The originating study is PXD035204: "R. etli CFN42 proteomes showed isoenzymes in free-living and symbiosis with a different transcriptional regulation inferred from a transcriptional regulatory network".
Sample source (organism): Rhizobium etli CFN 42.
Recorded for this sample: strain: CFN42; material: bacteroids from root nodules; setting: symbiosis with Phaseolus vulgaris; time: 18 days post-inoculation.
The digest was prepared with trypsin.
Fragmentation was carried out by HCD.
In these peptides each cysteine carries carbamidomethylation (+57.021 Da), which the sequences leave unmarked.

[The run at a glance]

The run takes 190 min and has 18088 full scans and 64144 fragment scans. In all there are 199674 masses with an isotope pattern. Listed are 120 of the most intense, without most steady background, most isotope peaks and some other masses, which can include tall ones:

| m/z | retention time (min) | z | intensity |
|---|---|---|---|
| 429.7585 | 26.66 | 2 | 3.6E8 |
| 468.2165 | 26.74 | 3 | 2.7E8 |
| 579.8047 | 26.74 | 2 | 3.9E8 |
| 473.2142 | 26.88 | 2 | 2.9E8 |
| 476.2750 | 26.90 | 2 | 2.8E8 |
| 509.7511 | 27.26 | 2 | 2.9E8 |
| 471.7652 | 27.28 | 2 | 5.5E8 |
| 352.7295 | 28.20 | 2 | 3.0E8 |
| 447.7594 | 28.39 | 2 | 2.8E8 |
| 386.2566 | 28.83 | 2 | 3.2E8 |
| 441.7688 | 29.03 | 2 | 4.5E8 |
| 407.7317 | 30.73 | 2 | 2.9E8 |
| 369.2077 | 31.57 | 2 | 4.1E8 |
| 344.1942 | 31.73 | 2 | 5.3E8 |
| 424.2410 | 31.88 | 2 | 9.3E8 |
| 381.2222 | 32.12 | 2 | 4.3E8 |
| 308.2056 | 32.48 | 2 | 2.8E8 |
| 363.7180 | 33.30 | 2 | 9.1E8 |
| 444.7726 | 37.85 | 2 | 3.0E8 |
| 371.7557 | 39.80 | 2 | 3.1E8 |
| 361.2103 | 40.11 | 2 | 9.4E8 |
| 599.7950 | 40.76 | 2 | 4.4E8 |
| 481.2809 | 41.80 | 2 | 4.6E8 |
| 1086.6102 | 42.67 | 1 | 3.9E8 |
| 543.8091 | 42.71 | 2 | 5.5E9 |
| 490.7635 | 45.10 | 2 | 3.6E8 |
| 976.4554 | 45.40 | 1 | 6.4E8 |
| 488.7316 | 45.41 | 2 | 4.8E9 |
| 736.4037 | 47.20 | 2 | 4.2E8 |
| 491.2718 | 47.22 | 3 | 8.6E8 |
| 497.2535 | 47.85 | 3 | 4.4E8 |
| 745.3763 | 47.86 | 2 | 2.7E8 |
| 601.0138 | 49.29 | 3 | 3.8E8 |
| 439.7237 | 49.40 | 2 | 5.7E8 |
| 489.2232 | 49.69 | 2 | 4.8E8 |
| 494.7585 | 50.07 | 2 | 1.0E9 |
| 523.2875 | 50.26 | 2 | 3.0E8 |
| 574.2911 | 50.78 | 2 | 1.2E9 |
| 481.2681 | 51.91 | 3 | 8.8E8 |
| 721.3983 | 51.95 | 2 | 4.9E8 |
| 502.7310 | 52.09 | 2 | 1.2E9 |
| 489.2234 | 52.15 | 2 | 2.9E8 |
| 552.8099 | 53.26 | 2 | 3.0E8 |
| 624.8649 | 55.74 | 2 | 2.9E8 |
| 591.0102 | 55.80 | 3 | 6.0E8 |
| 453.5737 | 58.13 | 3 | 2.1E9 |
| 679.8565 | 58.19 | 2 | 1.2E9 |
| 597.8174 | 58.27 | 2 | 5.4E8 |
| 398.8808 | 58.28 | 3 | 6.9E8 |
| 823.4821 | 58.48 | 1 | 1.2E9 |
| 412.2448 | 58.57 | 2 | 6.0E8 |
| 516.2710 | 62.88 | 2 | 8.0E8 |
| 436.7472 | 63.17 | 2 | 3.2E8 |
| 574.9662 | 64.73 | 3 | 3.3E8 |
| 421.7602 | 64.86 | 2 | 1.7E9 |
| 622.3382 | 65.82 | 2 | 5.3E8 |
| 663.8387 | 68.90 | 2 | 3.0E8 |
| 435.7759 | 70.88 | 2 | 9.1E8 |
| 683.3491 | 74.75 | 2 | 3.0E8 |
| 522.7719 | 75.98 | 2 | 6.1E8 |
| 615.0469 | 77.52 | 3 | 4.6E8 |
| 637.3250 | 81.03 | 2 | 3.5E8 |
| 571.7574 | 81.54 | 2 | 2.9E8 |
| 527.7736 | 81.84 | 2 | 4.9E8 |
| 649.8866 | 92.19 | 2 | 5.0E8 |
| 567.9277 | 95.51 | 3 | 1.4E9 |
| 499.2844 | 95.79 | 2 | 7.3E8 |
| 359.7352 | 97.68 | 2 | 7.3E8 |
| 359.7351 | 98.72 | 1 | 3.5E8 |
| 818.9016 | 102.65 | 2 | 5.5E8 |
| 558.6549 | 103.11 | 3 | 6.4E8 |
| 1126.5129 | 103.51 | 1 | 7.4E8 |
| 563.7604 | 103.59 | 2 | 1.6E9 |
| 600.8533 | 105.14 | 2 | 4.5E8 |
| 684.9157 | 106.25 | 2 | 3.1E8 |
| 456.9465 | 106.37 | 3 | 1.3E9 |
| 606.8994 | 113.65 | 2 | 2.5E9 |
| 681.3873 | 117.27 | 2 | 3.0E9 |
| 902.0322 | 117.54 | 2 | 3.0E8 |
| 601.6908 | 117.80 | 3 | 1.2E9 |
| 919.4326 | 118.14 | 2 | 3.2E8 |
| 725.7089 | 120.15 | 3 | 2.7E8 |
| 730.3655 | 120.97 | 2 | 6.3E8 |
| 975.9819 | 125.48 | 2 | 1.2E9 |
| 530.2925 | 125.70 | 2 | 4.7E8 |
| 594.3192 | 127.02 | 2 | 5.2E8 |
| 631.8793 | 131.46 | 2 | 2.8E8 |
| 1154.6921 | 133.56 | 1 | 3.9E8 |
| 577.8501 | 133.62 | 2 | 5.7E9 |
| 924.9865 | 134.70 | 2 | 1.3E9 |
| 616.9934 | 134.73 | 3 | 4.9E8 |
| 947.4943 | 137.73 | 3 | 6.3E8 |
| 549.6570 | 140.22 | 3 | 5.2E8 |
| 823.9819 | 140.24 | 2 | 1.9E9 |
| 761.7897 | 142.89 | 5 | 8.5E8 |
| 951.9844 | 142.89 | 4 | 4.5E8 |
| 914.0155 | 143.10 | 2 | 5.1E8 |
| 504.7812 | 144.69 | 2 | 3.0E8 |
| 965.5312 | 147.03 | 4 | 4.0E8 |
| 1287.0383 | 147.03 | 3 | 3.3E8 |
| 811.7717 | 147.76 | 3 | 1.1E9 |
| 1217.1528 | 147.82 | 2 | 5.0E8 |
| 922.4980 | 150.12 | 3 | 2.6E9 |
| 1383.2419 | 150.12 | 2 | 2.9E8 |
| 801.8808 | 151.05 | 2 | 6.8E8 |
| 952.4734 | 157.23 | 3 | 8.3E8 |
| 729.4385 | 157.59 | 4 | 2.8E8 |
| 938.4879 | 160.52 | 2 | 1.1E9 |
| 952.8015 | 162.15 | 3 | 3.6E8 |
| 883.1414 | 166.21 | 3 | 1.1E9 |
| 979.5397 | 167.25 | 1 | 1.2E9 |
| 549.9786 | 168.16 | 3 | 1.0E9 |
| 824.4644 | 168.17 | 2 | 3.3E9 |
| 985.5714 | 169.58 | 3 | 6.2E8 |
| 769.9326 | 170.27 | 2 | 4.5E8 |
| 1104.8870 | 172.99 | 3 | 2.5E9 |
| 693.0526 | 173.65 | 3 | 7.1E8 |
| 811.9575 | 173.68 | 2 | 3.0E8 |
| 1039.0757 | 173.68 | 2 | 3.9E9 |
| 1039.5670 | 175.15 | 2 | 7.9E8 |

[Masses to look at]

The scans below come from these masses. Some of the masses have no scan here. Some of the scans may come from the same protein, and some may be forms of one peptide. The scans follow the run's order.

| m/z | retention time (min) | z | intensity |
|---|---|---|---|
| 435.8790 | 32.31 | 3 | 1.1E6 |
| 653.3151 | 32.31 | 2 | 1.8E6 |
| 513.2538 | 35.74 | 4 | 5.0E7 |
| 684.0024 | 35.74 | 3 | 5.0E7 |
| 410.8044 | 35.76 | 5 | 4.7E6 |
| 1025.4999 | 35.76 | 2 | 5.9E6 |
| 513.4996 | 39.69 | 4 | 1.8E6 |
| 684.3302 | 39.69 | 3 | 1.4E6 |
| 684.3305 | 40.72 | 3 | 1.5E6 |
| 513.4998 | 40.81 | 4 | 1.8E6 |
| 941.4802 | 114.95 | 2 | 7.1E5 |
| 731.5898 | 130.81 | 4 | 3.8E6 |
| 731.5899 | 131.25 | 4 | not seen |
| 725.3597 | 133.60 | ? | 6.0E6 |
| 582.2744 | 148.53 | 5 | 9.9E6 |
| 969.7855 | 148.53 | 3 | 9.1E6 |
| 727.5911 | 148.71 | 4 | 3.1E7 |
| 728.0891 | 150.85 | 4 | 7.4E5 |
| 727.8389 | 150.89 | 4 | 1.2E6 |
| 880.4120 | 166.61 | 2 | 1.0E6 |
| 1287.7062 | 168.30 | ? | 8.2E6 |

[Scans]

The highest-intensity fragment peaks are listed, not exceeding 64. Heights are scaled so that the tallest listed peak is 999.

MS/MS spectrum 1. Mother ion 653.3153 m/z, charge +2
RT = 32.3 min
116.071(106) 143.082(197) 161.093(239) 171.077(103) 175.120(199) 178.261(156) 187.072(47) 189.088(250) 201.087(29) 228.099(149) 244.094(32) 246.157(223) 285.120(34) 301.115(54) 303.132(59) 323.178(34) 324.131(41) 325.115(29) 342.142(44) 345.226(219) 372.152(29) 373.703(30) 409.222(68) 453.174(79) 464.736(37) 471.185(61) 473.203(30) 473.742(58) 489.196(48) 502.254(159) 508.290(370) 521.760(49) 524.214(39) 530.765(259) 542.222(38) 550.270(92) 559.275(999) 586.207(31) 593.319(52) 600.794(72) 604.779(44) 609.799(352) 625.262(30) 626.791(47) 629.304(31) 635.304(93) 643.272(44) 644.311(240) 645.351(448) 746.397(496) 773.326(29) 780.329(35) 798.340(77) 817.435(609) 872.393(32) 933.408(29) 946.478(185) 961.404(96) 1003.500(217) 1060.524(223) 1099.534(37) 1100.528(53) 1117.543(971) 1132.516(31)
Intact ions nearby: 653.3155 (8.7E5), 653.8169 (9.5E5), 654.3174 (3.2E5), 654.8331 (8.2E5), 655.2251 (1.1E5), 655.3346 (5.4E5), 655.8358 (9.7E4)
Identified fragments:
ion	m/z
y1	175.120
y2	246.157
y3	345.226
y4	508.290
y5	645.351
y6	746.397
y6^2+	373.703
y7	817.435
y7^2+	409.222
y8	946.478
y8^2+	473.742
y9	1003.500
y9^2+	502.254
y10	1060.524
y10^2+	530.765
y11	1117.543
y11^2+	559.275
y12^2+	609.799
b2	189.088
b4	303.132
b6	489.196
b9	798.340
b10	961.404
y8-H2O^2+	464.736
y10-H2O^2+	521.760
y11-H2O	1099.534
y11-H2O^2+	550.270
y12-H2O^2+	600.794
b2-H2O	171.077
b3-H2O	228.099
b4-H2O	285.120
b5-H2O	342.142
b6-H2O	471.185
b7-H2O	542.222
b8-H2O	643.272
b9-H2O	780.329
a2	161.093
a10	933.408
prec-H2O^2+	644.311
GE internal	187.072
EA internal	201.087
GGE internal	244.094
GGGE internal	301.115
Candidate sequences:
1) STGGGEATHYVAR	0.99
From: Probable chloride peroxidase protein (RHE_CH02571, Q2K741)

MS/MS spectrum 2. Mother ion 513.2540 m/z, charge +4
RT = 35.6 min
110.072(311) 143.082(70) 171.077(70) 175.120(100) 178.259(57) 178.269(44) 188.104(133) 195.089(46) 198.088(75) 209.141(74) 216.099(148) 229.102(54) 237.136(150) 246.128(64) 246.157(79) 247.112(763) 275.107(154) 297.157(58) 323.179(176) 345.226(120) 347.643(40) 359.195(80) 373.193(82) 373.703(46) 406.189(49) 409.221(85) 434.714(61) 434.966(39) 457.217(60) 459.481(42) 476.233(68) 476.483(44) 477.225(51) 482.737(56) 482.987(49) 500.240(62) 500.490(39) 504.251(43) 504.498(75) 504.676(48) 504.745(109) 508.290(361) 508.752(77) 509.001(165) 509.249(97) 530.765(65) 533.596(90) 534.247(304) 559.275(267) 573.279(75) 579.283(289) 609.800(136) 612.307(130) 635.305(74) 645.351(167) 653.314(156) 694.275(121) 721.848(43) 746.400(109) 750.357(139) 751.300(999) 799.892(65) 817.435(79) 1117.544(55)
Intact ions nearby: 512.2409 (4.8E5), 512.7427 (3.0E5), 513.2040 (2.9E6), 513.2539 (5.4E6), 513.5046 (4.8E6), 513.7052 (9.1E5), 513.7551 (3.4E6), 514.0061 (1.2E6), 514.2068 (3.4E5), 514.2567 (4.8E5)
Against scan 1, this peptide measures about 744.37 Da heavier. Shared peaks include scan 1's y6, y6^2+, y7, y7^2+, y10^2+, y11, y11^2+ and y12^2+.
Identified fragments:
ion	m/z
y1	175.120
y2	246.157
y3	345.226
y4	508.290
y5	645.351
y5^2+	323.179
y6	746.400
y6^2+	373.703
y7	817.435
y7^2+	409.221
y10^2+	530.765
y11	1117.544
y11^2+	559.275
y12^2+	609.800
y13^2+	653.314
y14^2+	721.848
y15^2+	750.357
y16^2+	799.892
y16^3+	533.596
y17^3+	579.283
y17^4+	434.714
y18^3+	612.307
y18^4+	459.481
b2	216.099
b7^2+	373.193
b2-H2O	198.088
b3-H2O	297.157
a2	188.104
prec-H2O^4+	508.752
prec-NH3^4+	509.001
GH internal	195.089
VH-CO internal	209.141
VH internal	237.136
immonium H	110.072
y17^4+ 13C	434.966
prec-NH3^4+ 13C	509.249
Candidate sequences:
1) NTVHVGHSTGGGEATHYVAR	0.99
From: Probable chloride peroxidase protein (RHE_CH02571, Q2K741)

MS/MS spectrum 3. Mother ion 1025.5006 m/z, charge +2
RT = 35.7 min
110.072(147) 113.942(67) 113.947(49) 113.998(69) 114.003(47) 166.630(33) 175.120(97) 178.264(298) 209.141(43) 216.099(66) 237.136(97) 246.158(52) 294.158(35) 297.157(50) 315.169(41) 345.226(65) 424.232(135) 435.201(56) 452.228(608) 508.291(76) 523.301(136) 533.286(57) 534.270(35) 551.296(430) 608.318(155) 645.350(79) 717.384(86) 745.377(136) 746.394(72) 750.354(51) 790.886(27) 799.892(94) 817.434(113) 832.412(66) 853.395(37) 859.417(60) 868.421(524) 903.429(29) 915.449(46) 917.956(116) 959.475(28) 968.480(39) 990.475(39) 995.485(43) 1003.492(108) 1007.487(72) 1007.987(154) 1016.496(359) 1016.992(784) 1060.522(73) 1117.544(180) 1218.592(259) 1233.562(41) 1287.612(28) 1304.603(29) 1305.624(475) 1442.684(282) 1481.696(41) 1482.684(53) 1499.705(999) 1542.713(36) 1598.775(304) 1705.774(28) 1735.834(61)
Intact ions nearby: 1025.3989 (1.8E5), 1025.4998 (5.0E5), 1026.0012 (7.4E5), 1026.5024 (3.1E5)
The same neutral mass as scan 2, in a different charge state and at about the same time. Recurring here: scan 2's y3, y4, y5, y6, y7, y11, y15^2+ and y16^2+.
Identified fragments:
ion	m/z
y1	175.120
y2	246.158
y3	345.226
y4	508.291
y5	645.350
y6	746.394
y7	817.434
y9	1003.492
y10	1060.522
y11	1117.544
y12	1218.592
y13	1305.624
y14	1442.684
y15	1499.705
y15^2+	750.354
y16	1598.775
y16^2+	799.892
y17	1735.834
y17^2+	868.421
y18^2+	917.956
y19^2+	968.480
b2	216.099
b3	315.169
b4	452.228
b5	551.296
b6	608.318
b7	745.377
b8	832.412
b10	990.475
b13	1233.562
b14	1304.603
b16	1542.713
b17	1705.774
b17^2+	853.395
y13-H2O	1287.612
y15-H2O	1481.696
y15-NH3	1482.684
y16-H2O^2+	790.886
y17-H2O^2+	859.417
y19-H2O^2+	959.475
b3-H2O	297.157
b4-NH3	435.201
b5-H2O	533.286
b5-NH3	534.270
b9-H2O	915.449
a4	424.232
a5	523.301
a7	717.384
prec-H2O^2+	1016.496
prec-NH3^2+	1016.992
VH-CO internal	209.141
VH internal	237.136
HVG internal	294.158
immonium H	110.072
Candidate sequences:
1) NTVHVGHSTGGGEATHYVAR	0.99
From: Probable chloride peroxidase protein (RHE_CH02571, Q2K741)

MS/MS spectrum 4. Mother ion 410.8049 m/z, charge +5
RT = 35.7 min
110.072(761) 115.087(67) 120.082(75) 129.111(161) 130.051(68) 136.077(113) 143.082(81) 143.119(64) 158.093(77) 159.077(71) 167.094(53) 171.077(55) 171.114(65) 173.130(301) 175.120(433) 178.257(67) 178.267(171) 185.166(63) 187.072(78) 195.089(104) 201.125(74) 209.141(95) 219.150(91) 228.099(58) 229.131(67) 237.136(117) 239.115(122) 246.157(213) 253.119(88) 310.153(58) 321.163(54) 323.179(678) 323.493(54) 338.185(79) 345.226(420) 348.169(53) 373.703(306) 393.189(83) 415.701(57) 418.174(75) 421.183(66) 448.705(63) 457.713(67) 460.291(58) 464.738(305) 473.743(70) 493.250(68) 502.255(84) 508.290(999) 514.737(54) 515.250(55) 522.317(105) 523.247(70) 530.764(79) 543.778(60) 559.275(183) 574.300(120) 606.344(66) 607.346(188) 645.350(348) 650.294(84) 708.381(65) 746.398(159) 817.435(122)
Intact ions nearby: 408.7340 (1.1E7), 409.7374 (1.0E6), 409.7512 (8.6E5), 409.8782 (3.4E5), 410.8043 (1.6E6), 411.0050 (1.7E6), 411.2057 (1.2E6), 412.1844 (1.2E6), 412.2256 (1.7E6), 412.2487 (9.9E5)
The same neutral mass as scan 2, at another charge and at about the same time. Shared peaks include that scan's y4, y5, y5^2+, y6, y6^2+, y7, y10^2+ and y11^2+.
Identified fragments:
ion	m/z
y1	175.120
y2	246.157
y3	345.226
y4	508.290
y5	645.350
y5^2+	323.179
y6	746.398
y6^2+	373.703
y7	817.435
y8^2+	473.743
y9^2+	502.255
y10^2+	530.764
y11^2+	559.275
y1-NH3	158.093
y2-NH3	229.131
y8-H2O^2+	464.738
y9-H2O^2+	493.250
b11-H2O^2+	515.250
VA-CO internal	143.119
TG internal	159.077
GH-CO internal	167.094
VA internal	171.114
TV-CO internal	173.130
GE internal	187.072
GH internal	195.089
TV internal	201.125
VH-CO internal	209.141
VH internal	237.136
TH internal	239.115
ATH internal	310.153
TVH internal	338.185
immonium H	110.072
immonium Y	136.077
Candidate sequences:
1) NTVHVGHSTGGGEATHYVAR	0.99
From: Probable chloride peroxidase protein (RHE_CH02571, Q2K741)

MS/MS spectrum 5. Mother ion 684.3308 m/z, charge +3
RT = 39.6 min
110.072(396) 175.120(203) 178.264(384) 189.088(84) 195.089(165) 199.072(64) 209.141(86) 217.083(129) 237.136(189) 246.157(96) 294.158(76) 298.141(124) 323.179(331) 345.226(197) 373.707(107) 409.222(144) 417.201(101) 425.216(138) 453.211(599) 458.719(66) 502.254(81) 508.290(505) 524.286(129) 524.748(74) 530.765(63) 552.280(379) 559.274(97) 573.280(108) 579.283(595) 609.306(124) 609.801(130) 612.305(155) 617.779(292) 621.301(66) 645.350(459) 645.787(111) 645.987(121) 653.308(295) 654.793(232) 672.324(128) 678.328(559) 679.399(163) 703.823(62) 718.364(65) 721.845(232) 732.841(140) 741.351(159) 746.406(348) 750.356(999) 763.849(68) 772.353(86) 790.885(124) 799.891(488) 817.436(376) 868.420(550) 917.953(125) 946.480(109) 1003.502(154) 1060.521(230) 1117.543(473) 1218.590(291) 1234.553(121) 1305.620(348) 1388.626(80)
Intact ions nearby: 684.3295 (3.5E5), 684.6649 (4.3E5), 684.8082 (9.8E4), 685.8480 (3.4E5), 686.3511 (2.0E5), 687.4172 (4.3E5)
Relative to scan 4, this peptide measures about 0.98 Da heavier. The peaks in common include scan 4's y5, y5^2+, y6, y6^2+, y7, y9^2+, y10^2+ and y11^2+.
Identified fragments:
ion	m/z
y1	175.120
y2	246.157
y3	345.226
y4	508.290
y5	645.350
y5^2+	323.179
y6	746.406
y6^2+	373.707
y7	817.436
y7^2+	409.222
y8	946.480
y9	1003.502
y9^2+	502.254
y10	1060.521
y10^2+	530.765
y11	1117.543
y11^2+	559.274
y12	1218.590
y12^2+	609.801
y13	1305.620
y14^2+	721.845
y15^2+	750.356
y16^2+	799.891
y17^2+	868.420
y17^3+	579.283
y18^2+	917.953
y18^3+	612.305
y19^3+	645.987
b2	217.083
b4	453.211
b5	552.280
b6	609.306
b8^2+	417.201
b11^2+	524.748
b13	1234.553
b13^2+	617.779
b15^2+	703.823
b16^2+	772.353
y15-H2O^2+	741.351
y16-H2O^2+	790.885
b2-H2O	199.072
b3-H2O	298.141
b9-H2O^2+	458.719
b15-H2O	1388.626
a2	189.088
a4	425.216
a5	524.286
prec-H2O^3+	678.328
GH internal	195.089
VH-CO internal	209.141
VH internal	237.136
HVG internal	294.158
immonium H	110.072
Candidate sequences:
1) N(+0.98)TVHVGHSTGGGEATHYVAR	0.98
From: Probable chloride peroxidase protein (RHE_CH02571, Q2K741)

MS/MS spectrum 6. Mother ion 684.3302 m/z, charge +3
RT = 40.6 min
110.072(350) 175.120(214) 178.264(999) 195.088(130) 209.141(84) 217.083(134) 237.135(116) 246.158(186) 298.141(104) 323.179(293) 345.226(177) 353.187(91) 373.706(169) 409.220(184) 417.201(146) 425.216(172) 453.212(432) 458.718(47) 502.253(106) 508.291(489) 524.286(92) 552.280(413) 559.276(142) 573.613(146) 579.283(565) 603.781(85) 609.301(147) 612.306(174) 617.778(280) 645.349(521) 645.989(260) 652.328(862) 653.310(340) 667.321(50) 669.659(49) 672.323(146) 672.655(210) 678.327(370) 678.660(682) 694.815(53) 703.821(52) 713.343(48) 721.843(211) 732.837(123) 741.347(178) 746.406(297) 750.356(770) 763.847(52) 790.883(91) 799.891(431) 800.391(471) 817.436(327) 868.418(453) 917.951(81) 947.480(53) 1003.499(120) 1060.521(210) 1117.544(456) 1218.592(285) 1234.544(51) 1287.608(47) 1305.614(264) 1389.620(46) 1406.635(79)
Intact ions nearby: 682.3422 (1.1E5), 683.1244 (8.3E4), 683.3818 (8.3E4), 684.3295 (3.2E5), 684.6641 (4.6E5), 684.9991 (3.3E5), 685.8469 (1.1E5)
Same precursor as scan 5. Shared peaks include scan 5's y14^2+, y15^2+, y16^2+, y17^2+, y17^3+, y18^2+, y18^3+ and y19^3+.
Identified fragments:
ion	m/z
y1	175.120
y2	246.158
y3	345.226
y4	508.291
y5	645.349
y5^2+	323.179
y6^2+	373.706
y7	817.436
y7^2+	409.220
y9	1003.499
y9^2+	502.253
y10	1060.521
y11	1117.544
y11^2+	559.276
y12	1218.592
y13	1305.614
y13^2+	653.310
y14^2+	721.843
y15^2+	750.356
y16^2+	799.891
y17^2+	868.418
y17^3+	579.283
y18^2+	917.951
y18^3+	612.306
y19^3+	645.989
b2	217.083
b4	453.212
b5	552.280
b6	609.301
b8^2+	417.201
b13	1234.544
b13^2+	617.778
b15	1406.635
b15^2+	703.821
y13-H2O	1287.608
y15-H2O^2+	741.347
y16-H2O^2+	790.883
b3-H2O	298.141
b9-H2O^2+	458.718
b15-NH3	1389.620
b15-H2O^2+	694.815
a4	425.216
a5	524.286
prec-H2O^3+	678.327
prec-NH3^3+	678.660
GH internal	195.088
VH-CO internal	209.141
VH internal	237.135
immonium H	110.072
y16^2+ 13C	800.391
Candidate sequences:
1) N(+0.98)TVHVGHSTGGGEATHYVAR	0.95
From: Probable chloride peroxidase protein (RHE_CH02571, Q2K741)

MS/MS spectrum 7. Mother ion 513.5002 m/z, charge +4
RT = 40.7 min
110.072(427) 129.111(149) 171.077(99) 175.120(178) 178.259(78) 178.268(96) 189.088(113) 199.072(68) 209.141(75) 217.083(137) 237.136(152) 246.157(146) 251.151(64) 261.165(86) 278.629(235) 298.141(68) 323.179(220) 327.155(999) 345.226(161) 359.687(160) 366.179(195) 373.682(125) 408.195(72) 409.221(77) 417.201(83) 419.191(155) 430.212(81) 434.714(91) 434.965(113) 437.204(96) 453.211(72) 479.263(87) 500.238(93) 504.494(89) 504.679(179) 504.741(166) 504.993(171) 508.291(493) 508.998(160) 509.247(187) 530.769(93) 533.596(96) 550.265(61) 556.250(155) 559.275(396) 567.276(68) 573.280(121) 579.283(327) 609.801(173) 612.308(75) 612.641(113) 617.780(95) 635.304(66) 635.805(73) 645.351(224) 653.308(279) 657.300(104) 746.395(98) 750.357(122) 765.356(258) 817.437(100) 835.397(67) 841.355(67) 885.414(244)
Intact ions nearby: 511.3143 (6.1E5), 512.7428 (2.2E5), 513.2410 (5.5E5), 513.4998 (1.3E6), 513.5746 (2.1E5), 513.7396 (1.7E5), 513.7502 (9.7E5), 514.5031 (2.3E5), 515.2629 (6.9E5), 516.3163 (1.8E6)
The same neutral mass as scan 5, at another charge. The peaks in common include scan 5's y7, y7^2+, y10^2+, y11^2+, y12^2+, y15^2+, y17^3+ and y18^3+.
Identified fragments:
ion	m/z
y1	175.120
y2	246.157
y3	345.226
y4	508.291
y5	645.351
y5^2+	323.179
y6	746.395
y7	817.437
y7^2+	409.221
y10^2+	530.769
y11^2+	559.275
y12^2+	609.801
y15^2+	750.357
y16^3+	533.596
y17^3+	579.283
y17^4+	434.714
y18^3+	612.308
b2	217.083
b4	453.211
b7^2+	373.682
b8^2+	417.201
b13^2+	617.780
y11-H2O^2+	550.265
b2-H2O	199.072
b3-H2O	298.141
b8-H2O^2+	408.195
a2	189.088
prec-H2O^4+	508.998
prec-NH3^4+	509.247
VH-CO internal	209.141
VH internal	237.136
immonium H	110.072
y17^4+ 13C	434.965
y18^3+ 13C	612.641
Candidate sequences:
1) N(+0.98)TVHVGHSTGGGEATHYVAR	0.98
From: Probable chloride peroxidase protein (RHE_CH02571, Q2K741)

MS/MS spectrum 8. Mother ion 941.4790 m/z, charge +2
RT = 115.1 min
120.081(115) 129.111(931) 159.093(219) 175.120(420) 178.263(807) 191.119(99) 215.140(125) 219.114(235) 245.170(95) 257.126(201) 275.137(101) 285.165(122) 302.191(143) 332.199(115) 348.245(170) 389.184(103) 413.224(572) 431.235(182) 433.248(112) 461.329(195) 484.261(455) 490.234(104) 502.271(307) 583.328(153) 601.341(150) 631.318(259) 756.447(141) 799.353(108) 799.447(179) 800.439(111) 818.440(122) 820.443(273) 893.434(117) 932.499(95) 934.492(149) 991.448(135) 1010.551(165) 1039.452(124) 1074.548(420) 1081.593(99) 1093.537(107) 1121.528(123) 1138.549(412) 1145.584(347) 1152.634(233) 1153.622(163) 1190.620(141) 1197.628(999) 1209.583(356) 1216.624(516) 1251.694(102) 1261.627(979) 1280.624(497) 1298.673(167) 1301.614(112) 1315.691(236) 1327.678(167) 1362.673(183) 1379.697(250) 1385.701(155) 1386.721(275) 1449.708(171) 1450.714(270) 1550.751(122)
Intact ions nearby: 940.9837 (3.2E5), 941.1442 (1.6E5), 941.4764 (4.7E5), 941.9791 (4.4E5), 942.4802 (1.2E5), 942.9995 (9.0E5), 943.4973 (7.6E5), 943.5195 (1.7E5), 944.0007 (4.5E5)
Identified fragments:
ion	m/z
y1	175.120
y8	818.440
y10	1093.537
y12	1261.627
y12^2+	631.318
y13	1362.673
y14	1449.708
y15	1550.751
b2	219.114
b3	332.199
b4	433.248
y12-CH4SO	1197.628
y13-CH4SO	1298.673
y14-CH4SO	1385.701
b5-H2O	502.271
a2	191.119
immonium F	120.081
y14 13C	1450.714
Candidate sequences:
1) FAITSTPAQM(+15.99)EATSALAR	0.90
From: Guanine deaminase (guaD, Q2K5J0)

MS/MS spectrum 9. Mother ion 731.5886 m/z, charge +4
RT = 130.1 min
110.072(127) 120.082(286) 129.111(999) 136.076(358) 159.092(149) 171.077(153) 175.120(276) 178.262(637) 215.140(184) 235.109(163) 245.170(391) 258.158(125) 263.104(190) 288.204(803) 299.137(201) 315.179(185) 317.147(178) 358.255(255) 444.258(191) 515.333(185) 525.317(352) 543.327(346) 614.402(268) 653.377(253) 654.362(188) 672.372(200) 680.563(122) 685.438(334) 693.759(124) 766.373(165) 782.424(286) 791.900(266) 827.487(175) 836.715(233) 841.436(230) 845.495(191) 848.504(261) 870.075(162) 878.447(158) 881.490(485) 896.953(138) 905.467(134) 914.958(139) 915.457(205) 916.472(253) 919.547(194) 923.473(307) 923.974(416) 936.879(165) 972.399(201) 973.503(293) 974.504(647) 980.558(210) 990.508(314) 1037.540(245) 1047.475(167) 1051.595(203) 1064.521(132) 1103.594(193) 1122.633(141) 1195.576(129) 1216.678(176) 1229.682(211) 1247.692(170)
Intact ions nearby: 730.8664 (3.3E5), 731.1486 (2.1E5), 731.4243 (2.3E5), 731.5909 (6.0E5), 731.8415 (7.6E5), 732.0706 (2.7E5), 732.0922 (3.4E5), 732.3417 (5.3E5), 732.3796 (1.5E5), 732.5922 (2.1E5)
Identified fragments:
ion	m/z
y1	175.120
y2	288.204
y5	653.377
y6	782.424
y7	881.490
y8	980.558
y9	1051.595
y10	1122.633
y23^3+	836.715
b3	317.147
b18^2+	936.879
b19^2+	972.399
b2-H2O	171.077
b3-H2O	299.137
immonium H	110.072
immonium Y	136.076
Candidate sequences:
1) STQVADGHDM(+15.99)DHYAADAAAVVEHLDLR	0.90
From: Probable chloride peroxidase protein (RHE_CH02571, Q2K741)

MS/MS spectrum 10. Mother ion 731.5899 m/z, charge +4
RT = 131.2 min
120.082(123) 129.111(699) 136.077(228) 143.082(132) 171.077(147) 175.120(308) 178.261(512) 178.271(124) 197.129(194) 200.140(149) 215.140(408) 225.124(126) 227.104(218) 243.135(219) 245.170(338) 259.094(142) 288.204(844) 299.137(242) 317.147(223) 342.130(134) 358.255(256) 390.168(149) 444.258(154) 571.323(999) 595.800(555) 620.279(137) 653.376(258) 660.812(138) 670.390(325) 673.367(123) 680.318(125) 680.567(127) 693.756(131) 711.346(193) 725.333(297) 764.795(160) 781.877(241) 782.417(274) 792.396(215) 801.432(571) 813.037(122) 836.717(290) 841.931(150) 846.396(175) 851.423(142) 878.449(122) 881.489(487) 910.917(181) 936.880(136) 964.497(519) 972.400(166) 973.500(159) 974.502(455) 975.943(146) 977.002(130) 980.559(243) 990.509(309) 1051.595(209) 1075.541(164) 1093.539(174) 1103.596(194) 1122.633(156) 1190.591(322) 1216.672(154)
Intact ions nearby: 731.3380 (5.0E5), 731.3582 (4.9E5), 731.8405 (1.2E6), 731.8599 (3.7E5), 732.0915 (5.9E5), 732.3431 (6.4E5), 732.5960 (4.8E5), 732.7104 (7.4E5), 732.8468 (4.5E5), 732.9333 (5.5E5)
Same precursor as scan 9. Recurring here: scan 9's y2, y5, y6, y7, y8, y9, y10 and y23^3+.
Identified fragments:
ion	m/z
y1	175.120
y2	288.204
y5	653.376
y6	782.417
y7	881.489
y8	980.559
y9	1051.595
y10	1122.633
y22^3+	813.037
y23^3+	836.717
b3	317.147
b18^2+	936.880
b19^2+	972.400
b2-H2O	171.077
b3-H2O	299.137
b8-NH3^2+	390.168
immonium Y	136.077
Candidate sequences:
1) STQVADGHDM(+15.99)DHYAADAAAVVEHLDLR	0.90
From: Probable chloride peroxidase protein (RHE_CH02571, Q2K741)

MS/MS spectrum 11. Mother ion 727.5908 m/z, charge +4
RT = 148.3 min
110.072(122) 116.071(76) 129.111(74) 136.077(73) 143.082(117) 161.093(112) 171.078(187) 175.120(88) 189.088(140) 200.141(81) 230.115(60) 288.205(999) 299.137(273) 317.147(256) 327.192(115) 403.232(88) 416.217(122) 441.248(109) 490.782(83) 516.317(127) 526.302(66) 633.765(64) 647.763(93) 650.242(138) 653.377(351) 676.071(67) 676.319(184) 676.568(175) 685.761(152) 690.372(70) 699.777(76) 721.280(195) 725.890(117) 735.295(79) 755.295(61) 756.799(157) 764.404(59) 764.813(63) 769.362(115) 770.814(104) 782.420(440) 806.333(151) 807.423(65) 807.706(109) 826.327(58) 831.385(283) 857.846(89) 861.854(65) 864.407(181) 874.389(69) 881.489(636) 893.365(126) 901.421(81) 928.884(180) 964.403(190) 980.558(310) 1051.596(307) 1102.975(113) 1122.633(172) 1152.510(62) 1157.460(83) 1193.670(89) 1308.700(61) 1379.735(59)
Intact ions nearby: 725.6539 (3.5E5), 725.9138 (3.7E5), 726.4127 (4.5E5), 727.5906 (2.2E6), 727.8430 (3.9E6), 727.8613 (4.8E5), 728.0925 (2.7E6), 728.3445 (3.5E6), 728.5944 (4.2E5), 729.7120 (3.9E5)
Compared with scan 9, the neutral mass is about 15.99 Da lighter. Shared peaks include scan 9's y1, y2, y5, y6, y7, y8, y9 and y10. Moved by the same mass, divided by the ion's charge: that scan's b18^2+ to 928.884, b19^2+ to 964.403, y23^3+ to 831.385.
Identified fragments:
ion	m/z
y1	175.120
y2	288.205
y3	403.232
y4	516.317
y5	653.377
y5^2+	327.192
y6	782.420
y7	881.489
y7^2+	441.248
y8	980.558
y8^2+	490.782
y9	1051.596
y9^2+	526.302
y10	1122.633
y11	1193.670
y12	1308.700
y13	1379.735
y13^2+	690.372
y14^2+	725.890
y15^2+	807.423
y21^3+	769.362
y22^3+	807.706
y23^3+	831.385
y24^3+	864.407
b2	189.088
b3	317.147
b4	416.217
b11	1157.460
b12^2+	647.763
b14^2+	764.813
b16^2+	857.846
b17^2+	893.365
b18^2+	928.884
b19^2+	964.403
y6-H2O	764.404
b2-H2O	171.078
b3-H2O	299.137
a2	161.093
AA internal	143.082
TQ internal	230.115
immonium H	110.072
immonium Y	136.077
Candidate sequences:
1) STQVADGHDMDHYAADAAAVVEHLDLR	0.99
From: Probable chloride peroxidase protein (RHE_CH02571, Q2K741)

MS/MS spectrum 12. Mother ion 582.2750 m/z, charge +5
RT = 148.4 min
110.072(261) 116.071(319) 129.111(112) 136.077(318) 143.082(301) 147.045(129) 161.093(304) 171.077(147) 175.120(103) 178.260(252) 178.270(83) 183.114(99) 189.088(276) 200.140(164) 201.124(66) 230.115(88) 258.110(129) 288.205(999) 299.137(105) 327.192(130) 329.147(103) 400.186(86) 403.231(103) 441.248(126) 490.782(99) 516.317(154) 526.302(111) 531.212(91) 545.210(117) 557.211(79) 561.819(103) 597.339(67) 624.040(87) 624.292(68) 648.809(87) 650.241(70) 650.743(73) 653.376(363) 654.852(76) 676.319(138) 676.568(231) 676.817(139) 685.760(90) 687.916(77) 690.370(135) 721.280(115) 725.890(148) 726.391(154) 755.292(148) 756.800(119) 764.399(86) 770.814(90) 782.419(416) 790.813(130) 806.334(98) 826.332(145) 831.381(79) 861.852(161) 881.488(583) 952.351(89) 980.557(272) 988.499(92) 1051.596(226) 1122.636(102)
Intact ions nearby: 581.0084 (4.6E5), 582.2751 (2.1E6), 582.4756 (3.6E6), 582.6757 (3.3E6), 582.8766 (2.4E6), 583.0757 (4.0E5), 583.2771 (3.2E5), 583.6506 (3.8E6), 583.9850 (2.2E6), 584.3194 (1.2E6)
Same neutral mass as scan 11, in a different charge state and at about the same time. Shared peaks include scan 11's y8, y8^2+, y9, y9^2+, y10, y13^2+, y14^2+ and y23^3+.
Identified fragments:
ion	m/z
y1	175.120
y2	288.205
y3	403.231
y4	516.317
y5	653.376
y5^2+	327.192
y6	782.419
y7	881.488
y7^2+	441.248
y8	980.557
y8^2+	490.782
y9	1051.596
y9^2+	526.302
y10	1122.636
y10^2+	561.819
y11^2+	597.339
y12^2+	654.852
y13^2+	690.370
y14^2+	725.890
y23^3+	831.381
b2	189.088
b2-H2O	171.077
b3-H2O	299.137
a2	161.093
AA internal	143.082
TQ internal	230.115
AAD internal	258.110
AADA internal	329.147
immonium H	110.072
immonium Y	136.077
y14^2+ 13C	726.391
Candidate sequences:
1) STQVADGHDMDHYAADAAAVVEHLDLR	0.99
From: Probable chloride peroxidase protein (RHE_CH02571, Q2K741)

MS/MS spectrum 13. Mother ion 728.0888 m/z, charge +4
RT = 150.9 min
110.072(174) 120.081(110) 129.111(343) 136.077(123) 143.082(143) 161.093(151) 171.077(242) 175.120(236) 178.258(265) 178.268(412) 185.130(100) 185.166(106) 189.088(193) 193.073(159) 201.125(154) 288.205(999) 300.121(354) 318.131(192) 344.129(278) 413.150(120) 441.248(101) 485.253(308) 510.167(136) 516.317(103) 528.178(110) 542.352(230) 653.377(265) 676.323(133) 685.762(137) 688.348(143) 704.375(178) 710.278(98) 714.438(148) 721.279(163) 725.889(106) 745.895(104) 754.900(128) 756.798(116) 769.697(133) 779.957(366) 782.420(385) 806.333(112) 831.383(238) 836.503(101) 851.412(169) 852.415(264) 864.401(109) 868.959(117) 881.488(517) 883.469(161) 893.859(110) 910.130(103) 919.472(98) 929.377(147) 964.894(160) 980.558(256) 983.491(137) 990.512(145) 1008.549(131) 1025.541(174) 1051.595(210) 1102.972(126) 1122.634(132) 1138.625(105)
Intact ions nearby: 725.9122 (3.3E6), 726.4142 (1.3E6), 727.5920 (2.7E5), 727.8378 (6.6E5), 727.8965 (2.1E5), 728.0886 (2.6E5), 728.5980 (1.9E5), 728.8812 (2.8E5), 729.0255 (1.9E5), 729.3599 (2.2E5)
Identified fragments:
ion	m/z
y1	175.120
y2	288.205
y4	516.317
y5	653.377
y6	782.420
y7	881.488
y7^2+	441.248
y8	980.558
y9	1051.595
y10	1138.625
b2	189.088
b2-H2O	171.077
b3-NH3	300.121
a2	161.093
immonium H	110.072
immonium Y	136.077
Candidate sequences:
1) STQVGDGHDMDHYAADASAVVEHLDLR	0.60
2) STQVGDGHDM(+15.99)DHYAADAAAVVEHLDLR	0.25
The evidence is split between these peptides.

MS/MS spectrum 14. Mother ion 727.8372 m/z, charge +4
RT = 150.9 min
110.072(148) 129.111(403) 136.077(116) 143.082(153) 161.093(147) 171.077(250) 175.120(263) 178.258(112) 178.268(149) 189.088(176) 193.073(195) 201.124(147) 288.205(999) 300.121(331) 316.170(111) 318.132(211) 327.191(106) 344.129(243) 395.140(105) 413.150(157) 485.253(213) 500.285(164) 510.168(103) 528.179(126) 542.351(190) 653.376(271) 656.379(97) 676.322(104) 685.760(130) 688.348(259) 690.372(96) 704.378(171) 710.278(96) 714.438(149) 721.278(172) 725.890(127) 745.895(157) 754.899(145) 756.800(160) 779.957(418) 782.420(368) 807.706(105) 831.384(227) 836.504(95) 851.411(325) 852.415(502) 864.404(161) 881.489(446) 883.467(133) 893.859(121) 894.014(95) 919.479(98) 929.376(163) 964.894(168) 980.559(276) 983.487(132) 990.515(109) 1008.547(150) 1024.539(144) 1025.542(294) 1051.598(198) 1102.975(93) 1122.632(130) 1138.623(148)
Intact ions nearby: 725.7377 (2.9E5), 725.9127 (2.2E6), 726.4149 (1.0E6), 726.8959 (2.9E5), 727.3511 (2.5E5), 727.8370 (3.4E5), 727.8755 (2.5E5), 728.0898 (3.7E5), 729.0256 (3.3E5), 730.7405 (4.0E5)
Compared with scan 12, the neutral mass is about 0.98 Da heavier. Recurring here: that scan's y6, y7, y8, y9, y10, y13^2+, y14^2+ and y23^3+.
Identified fragments:
ion	m/z
y1	175.120
y2	288.205
y5	653.376
y5^2+	327.191
y6	782.420
y7	881.489
y8	980.559
y9	1051.598
y10	1122.632
y13^2+	690.372
y14^2+	725.890
y22^3+	807.706
y23^3+	831.384
y24^3+	864.404
b2	189.088
b3	318.132
b17^2+	893.859
b18^2+	929.376
b19^2+	964.894
b2-H2O	171.077
b3-H2O	300.121
b13-NH3^2+	721.278
a2	161.093
AA internal	143.082
immonium H	110.072
immonium Y	136.077
Candidate sequences:
1) STQ(+0.98)VADGHDMDHYAADAAAVVEHLDLR	0.99
From: Probable chloride peroxidase protein (RHE_CH02571, Q2K741)

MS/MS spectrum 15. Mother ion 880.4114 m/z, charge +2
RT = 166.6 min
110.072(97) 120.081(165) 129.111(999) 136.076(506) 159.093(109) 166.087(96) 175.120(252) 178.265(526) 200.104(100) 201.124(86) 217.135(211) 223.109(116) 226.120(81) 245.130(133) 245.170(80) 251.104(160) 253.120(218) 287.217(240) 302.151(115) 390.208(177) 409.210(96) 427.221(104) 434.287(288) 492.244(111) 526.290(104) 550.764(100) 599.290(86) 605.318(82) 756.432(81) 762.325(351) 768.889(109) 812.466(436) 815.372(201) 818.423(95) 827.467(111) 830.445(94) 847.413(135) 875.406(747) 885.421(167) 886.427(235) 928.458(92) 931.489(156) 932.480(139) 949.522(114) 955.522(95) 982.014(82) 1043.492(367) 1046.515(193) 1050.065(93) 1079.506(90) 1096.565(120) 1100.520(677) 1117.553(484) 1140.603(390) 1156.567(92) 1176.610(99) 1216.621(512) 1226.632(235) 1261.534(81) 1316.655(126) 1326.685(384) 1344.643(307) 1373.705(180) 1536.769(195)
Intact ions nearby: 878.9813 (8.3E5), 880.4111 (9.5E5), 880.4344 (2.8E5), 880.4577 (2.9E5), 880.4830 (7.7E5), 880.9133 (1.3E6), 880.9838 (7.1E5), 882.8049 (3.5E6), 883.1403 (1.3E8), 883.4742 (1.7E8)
Identified fragments:
ion	m/z
y1	166.087
y2	253.120
y8	885.421
b2	200.104
b6	762.325
b7	875.406
b9	1043.492
b10	1100.520
b10^2+	550.764
b11^2+	599.290
b12	1344.643
a7	847.413
a12	1316.655
PAG internal	226.120
GPF internal	302.151
immonium H	110.072
immonium F	120.081
immonium Y	136.076
Candidate sequences:
1) AQFYHDLPAGPFYSF	0.99
From: Probable chloride peroxidase protein (RHE_CH02571, Q2K741)

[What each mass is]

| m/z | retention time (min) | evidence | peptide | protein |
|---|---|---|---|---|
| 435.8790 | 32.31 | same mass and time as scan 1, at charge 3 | STGGGEATHYVAR | Probable chloride peroxidase protein (Q2K741) |
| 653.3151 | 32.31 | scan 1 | STGGGEATHYVAR | Probable chloride peroxidase protein (Q2K741) |
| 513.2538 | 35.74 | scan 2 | NTVHVGHSTGGGEATHYVAR | Probable chloride peroxidase protein (Q2K741) |
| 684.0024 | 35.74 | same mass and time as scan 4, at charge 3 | NTVHVGHSTGGGEATHYVAR | Probable chloride peroxidase protein (Q2K741) |
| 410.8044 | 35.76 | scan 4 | NTVHVGHSTGGGEATHYVAR | Probable chloride peroxidase protein (Q2K741) |
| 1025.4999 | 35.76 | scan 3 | NTVHVGHSTGGGEATHYVAR | Probable chloride peroxidase protein (Q2K741) |
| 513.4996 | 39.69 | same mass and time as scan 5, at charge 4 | N(+0.98)TVHVGHSTGGGEATHYVAR | Probable chloride peroxidase protein (Q2K741) |
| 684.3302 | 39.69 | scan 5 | N(+0.98)TVHVGHSTGGGEATHYVAR | Probable chloride peroxidase protein (Q2K741) |
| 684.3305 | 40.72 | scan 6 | N(+0.98)TVHVGHSTGGGEATHYVAR | Probable chloride peroxidase protein (Q2K741) |
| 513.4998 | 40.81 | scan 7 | N(+0.98)TVHVGHSTGGGEATHYVAR | Probable chloride peroxidase protein (Q2K741) |
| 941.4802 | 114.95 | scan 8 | FAITSTPAQM(+15.99)EATSALAR | guaD |
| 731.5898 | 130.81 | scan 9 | STQVADGHDM(+15.99)DHYAADAAAVVEHLDLR | Probable chloride peroxidase protein (Q2K741) |
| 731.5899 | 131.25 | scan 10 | STQVADGHDM(+15.99)DHYAADAAAVVEHLDLR | Probable chloride peroxidase protein (Q2K741) |
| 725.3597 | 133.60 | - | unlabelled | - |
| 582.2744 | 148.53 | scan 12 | STQVADGHDMDHYAADAAAVVEHLDLR | Probable chloride peroxidase protein (Q2K741) |
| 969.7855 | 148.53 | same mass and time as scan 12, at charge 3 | STQVADGHDMDHYAADAAAVVEHLDLR | Probable chloride peroxidase protein (Q2K741) |
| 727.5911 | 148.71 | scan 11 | STQVADGHDMDHYAADAAAVVEHLDLR | Probable chloride peroxidase protein (Q2K741) |
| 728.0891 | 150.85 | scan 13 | STQVGDGHDMDHYAADASAVVEHLDLR (uncertain) | - |
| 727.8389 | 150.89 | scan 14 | STQ(+0.98)VADGHDMDHYAADAAAVVEHLDLR | Probable chloride peroxidase protein (Q2K741) |
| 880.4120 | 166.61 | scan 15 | AQFYHDLPAGPFYSF | Probable chloride peroxidase protein (Q2K741) |
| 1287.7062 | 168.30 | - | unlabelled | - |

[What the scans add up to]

- Scans 1, 2, 3, 4, 5, 6, 7, 9, 10, 11, 12, 14 and 15: 4 peptides of Probable chloride peroxidase protein (RHE_CH02571, Q2K741). These scans cover residues 63-109 and 157-171 of its 278 residues.